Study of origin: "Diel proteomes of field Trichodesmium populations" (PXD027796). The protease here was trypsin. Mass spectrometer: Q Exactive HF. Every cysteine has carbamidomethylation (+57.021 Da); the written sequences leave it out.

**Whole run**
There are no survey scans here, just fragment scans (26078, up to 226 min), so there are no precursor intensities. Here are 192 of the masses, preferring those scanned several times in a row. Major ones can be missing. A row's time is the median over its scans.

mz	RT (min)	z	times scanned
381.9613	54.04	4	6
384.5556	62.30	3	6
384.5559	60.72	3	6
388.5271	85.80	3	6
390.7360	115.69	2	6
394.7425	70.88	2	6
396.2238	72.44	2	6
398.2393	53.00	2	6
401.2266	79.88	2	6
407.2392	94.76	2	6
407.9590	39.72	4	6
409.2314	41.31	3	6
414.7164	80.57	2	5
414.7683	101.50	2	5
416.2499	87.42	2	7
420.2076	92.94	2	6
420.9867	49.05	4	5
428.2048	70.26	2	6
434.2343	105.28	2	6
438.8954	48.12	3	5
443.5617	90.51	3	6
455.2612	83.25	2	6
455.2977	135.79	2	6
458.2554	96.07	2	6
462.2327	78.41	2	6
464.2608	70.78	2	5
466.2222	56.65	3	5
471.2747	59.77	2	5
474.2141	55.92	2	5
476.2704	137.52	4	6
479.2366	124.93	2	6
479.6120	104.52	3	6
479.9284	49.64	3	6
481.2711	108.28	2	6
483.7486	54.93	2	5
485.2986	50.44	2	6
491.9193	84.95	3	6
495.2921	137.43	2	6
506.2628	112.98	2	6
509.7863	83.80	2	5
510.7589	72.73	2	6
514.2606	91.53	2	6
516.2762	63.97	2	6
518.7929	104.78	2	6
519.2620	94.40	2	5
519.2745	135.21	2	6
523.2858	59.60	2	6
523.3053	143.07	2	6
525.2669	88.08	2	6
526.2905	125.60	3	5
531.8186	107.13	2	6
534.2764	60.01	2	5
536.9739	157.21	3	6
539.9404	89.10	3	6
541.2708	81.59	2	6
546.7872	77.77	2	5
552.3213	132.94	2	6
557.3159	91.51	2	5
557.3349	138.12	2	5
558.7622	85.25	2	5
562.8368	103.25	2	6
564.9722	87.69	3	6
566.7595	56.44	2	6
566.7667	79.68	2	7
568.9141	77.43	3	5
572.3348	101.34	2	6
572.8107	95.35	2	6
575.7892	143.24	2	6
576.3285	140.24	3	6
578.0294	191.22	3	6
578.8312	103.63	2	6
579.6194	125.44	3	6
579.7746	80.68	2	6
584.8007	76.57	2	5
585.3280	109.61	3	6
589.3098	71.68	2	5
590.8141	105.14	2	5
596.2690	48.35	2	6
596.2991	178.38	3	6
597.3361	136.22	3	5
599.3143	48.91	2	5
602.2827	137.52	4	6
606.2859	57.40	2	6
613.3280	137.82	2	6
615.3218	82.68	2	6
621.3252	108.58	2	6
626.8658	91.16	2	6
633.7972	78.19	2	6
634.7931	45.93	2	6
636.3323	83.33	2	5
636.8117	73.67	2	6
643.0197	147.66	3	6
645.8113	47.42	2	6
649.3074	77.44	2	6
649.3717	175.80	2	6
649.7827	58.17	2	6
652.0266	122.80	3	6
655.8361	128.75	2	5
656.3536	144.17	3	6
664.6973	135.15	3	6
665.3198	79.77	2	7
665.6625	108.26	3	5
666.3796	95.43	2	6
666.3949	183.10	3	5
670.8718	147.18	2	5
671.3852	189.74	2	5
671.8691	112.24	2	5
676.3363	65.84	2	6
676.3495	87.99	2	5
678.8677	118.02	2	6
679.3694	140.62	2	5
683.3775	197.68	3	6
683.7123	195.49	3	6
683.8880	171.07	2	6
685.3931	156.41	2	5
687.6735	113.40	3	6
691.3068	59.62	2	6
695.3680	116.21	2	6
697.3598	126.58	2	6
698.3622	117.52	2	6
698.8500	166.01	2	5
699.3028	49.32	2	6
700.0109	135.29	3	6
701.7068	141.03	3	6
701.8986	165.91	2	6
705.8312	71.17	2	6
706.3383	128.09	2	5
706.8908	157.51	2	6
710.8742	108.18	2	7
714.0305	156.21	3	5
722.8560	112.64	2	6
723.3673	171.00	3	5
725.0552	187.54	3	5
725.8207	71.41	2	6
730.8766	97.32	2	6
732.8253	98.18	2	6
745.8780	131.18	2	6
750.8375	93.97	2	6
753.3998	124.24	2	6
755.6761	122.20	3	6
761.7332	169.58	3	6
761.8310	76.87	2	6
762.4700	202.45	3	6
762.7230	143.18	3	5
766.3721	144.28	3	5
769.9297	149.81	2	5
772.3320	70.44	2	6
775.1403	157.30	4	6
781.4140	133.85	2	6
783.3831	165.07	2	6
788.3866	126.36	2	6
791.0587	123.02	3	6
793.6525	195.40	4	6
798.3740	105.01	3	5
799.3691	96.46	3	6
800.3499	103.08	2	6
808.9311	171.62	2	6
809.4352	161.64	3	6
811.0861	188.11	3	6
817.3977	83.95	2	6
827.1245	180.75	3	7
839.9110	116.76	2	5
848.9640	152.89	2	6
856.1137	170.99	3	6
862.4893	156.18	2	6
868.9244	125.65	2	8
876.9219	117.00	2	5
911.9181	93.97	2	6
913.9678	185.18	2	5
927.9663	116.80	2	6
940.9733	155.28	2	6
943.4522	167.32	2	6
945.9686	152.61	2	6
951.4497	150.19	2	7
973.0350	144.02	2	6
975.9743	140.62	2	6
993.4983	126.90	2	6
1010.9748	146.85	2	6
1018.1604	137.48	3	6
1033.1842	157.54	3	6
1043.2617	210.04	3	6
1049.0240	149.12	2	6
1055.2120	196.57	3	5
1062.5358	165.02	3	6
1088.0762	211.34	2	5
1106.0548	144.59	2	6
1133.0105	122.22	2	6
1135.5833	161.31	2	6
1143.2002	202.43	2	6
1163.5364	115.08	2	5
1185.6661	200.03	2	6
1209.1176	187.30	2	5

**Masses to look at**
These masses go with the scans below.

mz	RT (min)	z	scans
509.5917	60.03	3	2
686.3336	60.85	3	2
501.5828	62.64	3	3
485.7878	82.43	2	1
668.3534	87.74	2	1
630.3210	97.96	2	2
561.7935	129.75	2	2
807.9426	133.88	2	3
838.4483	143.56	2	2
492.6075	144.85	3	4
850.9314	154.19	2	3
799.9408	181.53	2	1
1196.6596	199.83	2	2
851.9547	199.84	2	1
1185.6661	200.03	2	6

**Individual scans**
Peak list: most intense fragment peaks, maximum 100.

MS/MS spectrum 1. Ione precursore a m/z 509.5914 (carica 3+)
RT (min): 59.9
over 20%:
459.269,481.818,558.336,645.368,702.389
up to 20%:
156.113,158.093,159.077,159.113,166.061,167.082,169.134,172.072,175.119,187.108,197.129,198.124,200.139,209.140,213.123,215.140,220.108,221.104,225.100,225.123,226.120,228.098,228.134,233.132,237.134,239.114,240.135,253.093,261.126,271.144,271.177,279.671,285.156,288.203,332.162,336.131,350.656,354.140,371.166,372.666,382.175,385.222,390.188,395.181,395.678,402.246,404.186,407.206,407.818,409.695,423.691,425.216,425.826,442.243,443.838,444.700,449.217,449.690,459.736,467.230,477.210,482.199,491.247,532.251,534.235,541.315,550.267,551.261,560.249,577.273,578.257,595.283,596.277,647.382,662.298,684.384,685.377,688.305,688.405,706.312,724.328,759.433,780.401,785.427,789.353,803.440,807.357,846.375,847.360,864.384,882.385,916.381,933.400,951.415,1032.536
Assigned peaks: 175.119: y1 +R | 288.203: y2 +L | 402.246: y3 +N | 459.269: y4 +G | 558.336: y5 +V | 279.671: y5^2 | 645.368: y6 +S | 702.389: y7 +G | 803.440: y8 +T | 1032.536: y10 +TQ | 724.328: b6 | 158.093: y1-17 | 271.177: y2-17 | 385.222: y3-17 | 442.243: y4-17 | 541.315: y5-17 | 684.384: y7-18 | 785.427: y8-18 | 225.123: b2-18 | 477.210: b4-18 | 578.257: b5-18 | 706.312: b6-18 | 807.357: b7-18 | 404.186: b7-18^2 | 864.384: b8-18 | 951.415: b9-18 | 215.140: a2 | 159.077: internal TG | 159.113: internal SV-28 | 172.072: internal GN | 187.108: internal SV | 200.139: internal NL-28 | 221.104: internal HT-18 | 225.100: internal DH-28 | 228.134: internal NL | 239.114: internal HT | 253.093: internal DH | 285.156: internal GNL | 336.131: internal DHT-18 | 354.140: internal DHT | 482.199: internal DHTQ
Suggested sequence: EIDHTQTGSVGNLR (prob. 99%)

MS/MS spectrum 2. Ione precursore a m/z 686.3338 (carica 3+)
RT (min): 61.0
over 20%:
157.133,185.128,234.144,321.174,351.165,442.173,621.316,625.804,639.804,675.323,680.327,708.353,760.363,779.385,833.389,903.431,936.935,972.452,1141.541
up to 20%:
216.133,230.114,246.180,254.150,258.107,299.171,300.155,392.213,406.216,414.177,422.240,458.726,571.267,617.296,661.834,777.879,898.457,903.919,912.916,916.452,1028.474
Assigned peaks: none
Suggested sequence: not identified

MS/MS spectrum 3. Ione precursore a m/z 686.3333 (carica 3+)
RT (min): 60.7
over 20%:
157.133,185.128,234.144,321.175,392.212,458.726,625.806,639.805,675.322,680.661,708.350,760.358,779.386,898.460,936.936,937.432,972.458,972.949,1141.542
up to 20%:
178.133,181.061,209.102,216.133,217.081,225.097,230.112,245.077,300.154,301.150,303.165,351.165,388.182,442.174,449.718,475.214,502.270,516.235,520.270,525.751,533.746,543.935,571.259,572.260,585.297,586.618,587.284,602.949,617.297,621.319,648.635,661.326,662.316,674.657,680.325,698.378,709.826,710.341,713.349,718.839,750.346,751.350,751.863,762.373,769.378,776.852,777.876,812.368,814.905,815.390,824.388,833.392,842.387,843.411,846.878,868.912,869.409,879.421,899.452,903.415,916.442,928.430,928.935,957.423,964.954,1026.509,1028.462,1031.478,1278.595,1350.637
Assigned peaks: none
Suggested sequence: unidentified

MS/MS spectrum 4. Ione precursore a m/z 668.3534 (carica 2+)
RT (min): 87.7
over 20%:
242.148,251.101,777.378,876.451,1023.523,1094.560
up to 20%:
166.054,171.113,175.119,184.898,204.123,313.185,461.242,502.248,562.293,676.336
Assigned peaks: 175.119: y1 +R | 461.242: y4 +ASQ | 562.293: y5 +T | 676.336: y6 +N | 777.378: y7 +T | 876.451: y8 +V | 1023.523: y9 +F | 1094.560: y10 +A | 242.148: b3 +AAV | 313.185: b4 +A | 171.113: internal AV
Suggested sequence: AAVAFVTNTASQR (prob. 99%)

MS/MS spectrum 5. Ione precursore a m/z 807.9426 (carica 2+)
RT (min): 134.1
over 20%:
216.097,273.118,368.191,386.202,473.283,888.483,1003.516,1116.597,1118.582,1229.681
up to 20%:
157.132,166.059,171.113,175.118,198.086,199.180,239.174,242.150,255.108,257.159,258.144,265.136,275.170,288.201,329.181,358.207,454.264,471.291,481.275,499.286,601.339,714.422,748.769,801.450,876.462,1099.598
Assigned peaks: 175.118: y1 +R | 288.201: y2 +L | 473.283: y4 +GQ | 601.339: y5 +Q | 714.422: y6 +L | 801.450: y7 +S | 888.483: y8 +S | 1003.516: y9 +D | 1116.597: y10 +I | 1229.681: y11 +I | 171.113: b2 +IG | 258.144: b3 +S | 386.202: b4 +Q | 499.286: b5 +I | 368.191: b4-18 | 481.275: b5-18 | 358.207: a4 | 471.291: a5 | 198.086: internal SQ-18 | 216.097: internal SQ | 242.150: internal QI | 255.108: internal GSQ-18 | 273.118: internal GSQ | 329.181: internal SQI
Suggested sequence: IGSQIIDSSLQGQLR (prob. 99%)

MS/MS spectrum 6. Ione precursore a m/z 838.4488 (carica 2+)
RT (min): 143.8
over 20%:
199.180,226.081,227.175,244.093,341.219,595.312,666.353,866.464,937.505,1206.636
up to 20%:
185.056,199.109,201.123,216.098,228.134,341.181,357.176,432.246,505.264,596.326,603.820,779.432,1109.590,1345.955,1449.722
Assigned peaks: 432.246: y4 | 595.312: y5 +Y | 666.353: y6 +A | 779.432: y7 +L | 866.464: y8 +S | 937.505: y9 +A | 1109.590: y11 +TA | 1206.636: y12 +P | 603.820: y12^2 | 1449.722: y14 +NE | 227.175: b2 +II | 341.219: b3 +N | 199.180: a2 | 199.109: internal PT | 201.123: internal SL | 216.098: internal NE-28 | 226.081: internal NE-18 | 228.134: internal IN | 244.093: internal NE | 341.181: internal PTAA | 357.176: internal INE
Suggested sequence: IINEPTAASLAYGLDK (prob. 99%)

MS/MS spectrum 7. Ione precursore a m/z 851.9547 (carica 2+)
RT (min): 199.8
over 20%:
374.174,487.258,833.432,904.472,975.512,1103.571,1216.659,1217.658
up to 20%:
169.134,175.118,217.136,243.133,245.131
Assigned peaks: 175.118: y1 +R | 833.432: y7 | 904.472: y8 +A | 975.512: y9 +A | 1103.571: y10 +Q | 1216.659: y11 +L | 374.174: b3 +VME[Methyl] | 487.258: b4 +L | 243.133: internal IE | 1217.658: y11 M+1
Suggested sequence: VME[Methyl]LLQAAIED[Methyl]TVSR (prob. 35%) or VME[Methyl]LLQAAIE[Methyl]DTVSR (prob. 30%)

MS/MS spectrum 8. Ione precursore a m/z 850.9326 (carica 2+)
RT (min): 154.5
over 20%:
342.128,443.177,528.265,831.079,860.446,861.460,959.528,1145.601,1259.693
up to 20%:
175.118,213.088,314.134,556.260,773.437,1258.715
Assigned peaks: 175.118: y1 +R | 773.437: y8 | 860.446: y9 +S | 959.528: y10 +V | 1145.601: y11 +W | 314.134: b3 +TPD | 443.177: b4 +E | 556.260: b5 +I | 528.265: a5 | 213.088: internal PD | 342.128: internal PDE
Suggested sequence: TPDEIWVSGGSGNLLR (prob. 90%)

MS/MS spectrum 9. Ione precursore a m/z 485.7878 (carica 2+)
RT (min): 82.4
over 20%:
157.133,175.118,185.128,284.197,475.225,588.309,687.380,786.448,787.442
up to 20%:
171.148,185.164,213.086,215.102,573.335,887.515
Assigned peaks: 175.118: y1 +R | 475.225: y4 +GNE | 588.309: y5 +I | 687.380: y6 +V | 786.448: y7 +V | 185.128: b2 +AI | 284.197: b3 +V | 157.133: a2
Suggested sequence: AIVVIGNER (prob. 80%) or AIVIVGNER (prob. 15%)

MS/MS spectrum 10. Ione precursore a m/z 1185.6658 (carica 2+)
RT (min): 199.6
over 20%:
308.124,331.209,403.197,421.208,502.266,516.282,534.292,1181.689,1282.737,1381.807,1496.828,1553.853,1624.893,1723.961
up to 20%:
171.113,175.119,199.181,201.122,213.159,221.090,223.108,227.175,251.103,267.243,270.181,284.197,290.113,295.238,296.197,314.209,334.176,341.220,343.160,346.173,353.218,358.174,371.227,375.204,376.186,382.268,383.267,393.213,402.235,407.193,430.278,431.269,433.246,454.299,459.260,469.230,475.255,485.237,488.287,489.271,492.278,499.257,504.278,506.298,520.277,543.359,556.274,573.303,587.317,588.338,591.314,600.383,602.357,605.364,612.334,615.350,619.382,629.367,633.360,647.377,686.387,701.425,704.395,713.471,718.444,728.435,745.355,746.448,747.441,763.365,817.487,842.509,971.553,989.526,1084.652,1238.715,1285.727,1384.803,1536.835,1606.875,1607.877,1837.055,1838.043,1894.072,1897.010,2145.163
Assigned peaks: 175.119: y1 +R | 331.209: y3 +GV | 430.278: y4 +V | 543.359: y5 +L | 600.383: y6 +G | 713.471: y7 +I | 842.509: y8 +E | 971.553: y9 +E | 1181.689: y11 +PI | 1282.737: y12 +T | 1381.807: y13 +V | 1496.828: y14 +D | 1553.853: y15 +G | 1624.893: y16 +A | 1723.961: y17 +V | 1837.055: y18 +I | 1894.072: y19 +G | 213.159: b2 +LV | 314.209: b3 +T | 534.292: b5 +YG | 647.377: b6 +I | 746.448: b7 +V | 817.487: b8 +A | 989.526: b10 +GD | 633.360: y12-17^2 | 1536.835: y15-17 | 1606.875: y16-18 | 1607.877: y16-17 | 296.197: b3-18 | 459.260: b4-18 | 516.282: b5-18 | 629.367: b6-18 | 728.435: b7-18 | 506.298: a5 | 619.382: a6 | 171.113: internal GI | 201.122: internal VT | 221.090: internal YG | 270.181: internal GIV | 284.197: internal IVA | 334.176: internal YGI | 341.220: internal GIVA | 343.160: internal VAGD | 383.267: internal IGLV | 421.208: internal VTYG | 433.246: internal YGIV | 469.230: internal PIEE | 1838.043: y18 M+1
Suggested sequence: LVTYGIVAGDVTPIEEIGLVGVR (prob. 90%) or LVTYGIVAGDVTPIEEIGVIGVR (prob. 10%)

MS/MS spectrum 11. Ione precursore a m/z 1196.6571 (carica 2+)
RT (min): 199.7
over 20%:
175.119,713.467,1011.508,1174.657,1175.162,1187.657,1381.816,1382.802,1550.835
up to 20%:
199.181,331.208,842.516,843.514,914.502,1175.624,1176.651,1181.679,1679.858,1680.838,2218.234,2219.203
Assigned peaks: 175.119: y1 +R | 331.208: y3 +GV | 713.467: y7 | 842.516: y8 +E | 1181.679: y11 +PIE | 1381.816: y13 +VT | 1011.508: b10 | 1550.835: b15 | 1679.858: b16 +E | 2218.234: b22 | 1187.657: parent-18^2 | 843.514: y8 M+1
Suggested sequence: LVTYGIVAGDVTPIEEIGLVGVR plus a sodium ion in place of a proton (+21.982 Da), site not determined (prob. 40%)

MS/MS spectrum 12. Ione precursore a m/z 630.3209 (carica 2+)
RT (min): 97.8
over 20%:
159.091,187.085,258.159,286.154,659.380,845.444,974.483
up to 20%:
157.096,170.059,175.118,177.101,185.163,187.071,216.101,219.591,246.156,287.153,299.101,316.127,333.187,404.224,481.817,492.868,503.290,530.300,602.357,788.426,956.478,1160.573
Assigned peaks: 175.118: y1 +R | 246.156: y2 +A | 333.187: y3 +S | 404.224: y4 +A | 503.290: y5 +V | 602.357: y6 +V | 659.380: y7 +G | 788.426: y8 +E | 845.444: y9 +G | 974.483: y10 +E | 1160.573: y11 +W | 286.154: b2 +VW | 956.478: y10-18 | 258.159: a2 | 157.096: internal GV | 187.071: internal EG | 316.127: internal WE | 159.091: W immonium
Suggested sequence: VWEGEGVVASAR (prob. 99%)

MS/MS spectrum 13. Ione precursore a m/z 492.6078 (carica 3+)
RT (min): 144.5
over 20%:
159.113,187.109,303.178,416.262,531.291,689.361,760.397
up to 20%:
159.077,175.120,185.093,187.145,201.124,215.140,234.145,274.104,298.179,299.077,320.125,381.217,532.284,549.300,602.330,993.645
Assigned peaks: 303.178: y3 +GGR[Methyl] | 416.262: y4 +L | 531.291: y5 +D | 602.330: y6 +A | 689.361: y7 +S | 760.397: y8 +A | 187.109: b2 +SV | 159.113: a2 | 159.077: internal AS | 187.145: internal LT-28 | 215.140: internal LT | 274.104: internal SAD
Suggested sequence: SVLTTTIASADLGGR[Methyl] (prob. 75%)

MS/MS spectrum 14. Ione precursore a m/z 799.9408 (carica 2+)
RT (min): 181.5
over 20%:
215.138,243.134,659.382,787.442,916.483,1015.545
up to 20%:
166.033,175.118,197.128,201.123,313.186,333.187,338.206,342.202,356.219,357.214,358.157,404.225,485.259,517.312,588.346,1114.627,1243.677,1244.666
Assigned peaks: 175.118: y1 +R | 333.187: y3 +SA | 404.225: y4 +A | 517.312: y5 +I | 588.346: y6 +A | 659.382: y7 +A | 787.442: y8 +Q | 916.483: y9 +E | 1015.545: y10 +V | 1114.627: y11 +V | 1243.677: y12 +E | 243.134: b2 +EI | 356.219: b3 +I | 485.259: b4 +E | 338.206: b3-18 | 215.138: a2 | 342.202: internal IEV
Suggested sequence: EIIEVVEQAAIASAR (prob. 99%)

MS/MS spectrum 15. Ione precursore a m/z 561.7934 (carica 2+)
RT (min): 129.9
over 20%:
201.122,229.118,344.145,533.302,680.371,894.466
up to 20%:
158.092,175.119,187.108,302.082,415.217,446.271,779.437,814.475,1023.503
Assigned peaks: 175.119: y1 +R | 446.271: y4 +ITG | 533.302: y5 +S | 680.371: y6 +F | 779.437: y7 +V | 894.466: y8 +D | 1023.503: y9 +E | 229.118: b2 +VE | 344.145: b3 +D | 158.092: y1-17 | 201.122: a2
Suggested sequence: VEDVFSITGR (prob. 99%)

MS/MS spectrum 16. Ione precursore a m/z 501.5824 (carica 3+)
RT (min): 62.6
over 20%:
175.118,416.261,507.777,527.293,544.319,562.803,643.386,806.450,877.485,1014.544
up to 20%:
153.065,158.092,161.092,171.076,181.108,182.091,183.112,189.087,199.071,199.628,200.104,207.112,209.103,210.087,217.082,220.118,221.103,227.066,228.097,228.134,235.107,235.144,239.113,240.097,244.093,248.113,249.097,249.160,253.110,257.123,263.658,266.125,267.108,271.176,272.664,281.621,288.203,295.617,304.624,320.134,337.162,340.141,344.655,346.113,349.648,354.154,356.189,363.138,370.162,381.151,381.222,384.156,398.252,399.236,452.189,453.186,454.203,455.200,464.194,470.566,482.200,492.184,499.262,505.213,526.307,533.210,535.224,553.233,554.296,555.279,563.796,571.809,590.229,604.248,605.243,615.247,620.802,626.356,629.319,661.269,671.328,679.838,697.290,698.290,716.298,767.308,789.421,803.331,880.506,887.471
Assigned peaks: 175.118: y1 +R | 288.203: y2 +L | 416.261: y3 +Q | 544.319: y4 +Q | 272.664: y4^2 | 643.386: y5 +V | 806.450: y6 +Y | 877.485: y7 +A | 1014.544: y8 +H | 507.777: y8^2 | 571.809: y9^2 +Q | 629.319: y10^2 +D | 679.838: y11^2 +T | 697.290: b7 | 158.092: y1-17 | 271.176: y2-17 | 398.252: y3-18 | 399.236: y3-17 | 526.307: y4-18 | 527.293: y4-17 | 626.356: y5-17 | 789.421: y6-17 | 499.262: y8-17^2 | 620.802: y10-17^2 | 671.328: y11-17^2 | 228.097: b3-18 | 304.624: b6-18^2 | 340.141: b7-18^2 | 161.092: internal ST-28 | 171.076: internal ST-18 | 181.108: internal HA-28 | 189.087: internal ST | 199.071: internal TD-18 | 207.112: internal AY-28 | 209.103: internal HA | 217.082: internal TD | 228.134: internal VQ | 235.107: internal AY | 244.093: internal DQ | 257.123: internal QQ | 266.125: internal QH | 337.162: internal QHA | 381.151: internal DQH | 452.189: internal DQHA | 482.200: internal TDQH
Suggested sequence: GSTDQHAYVQQLR (prob. 99%)

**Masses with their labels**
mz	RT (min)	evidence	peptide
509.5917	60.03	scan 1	EIDHTQTGSVGNLR
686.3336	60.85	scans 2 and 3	unassigned
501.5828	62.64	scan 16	GSTDQHAYVQQLR
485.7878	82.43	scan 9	AIVVIGNER (uncertain)
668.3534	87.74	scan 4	AAVAFVTNTASQR
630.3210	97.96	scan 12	VWEGEGVVASAR
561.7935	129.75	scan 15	VEDVFSITGR
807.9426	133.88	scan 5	IGSQIIDSSLQGQLR
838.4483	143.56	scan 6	IINEPTAASLAYGLDK
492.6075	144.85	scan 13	SVLTTTIASADLGGR[Methyl] (uncertain)
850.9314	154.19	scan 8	TPDEIWVSGGSGNLLR
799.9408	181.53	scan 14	EIIEVVEQAAIASAR
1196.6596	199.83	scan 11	LVTYGIVAGDVTPIEEIGLVGVR plus a sodium ion in place of a proton (+21.982 Da), site not determined (only a guess)
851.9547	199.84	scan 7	VME[Methyl]LLQAAIED[Methyl]TVSR (only a guess)
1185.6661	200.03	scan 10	LVTYGIVAGDVTPIEEIGLVGVR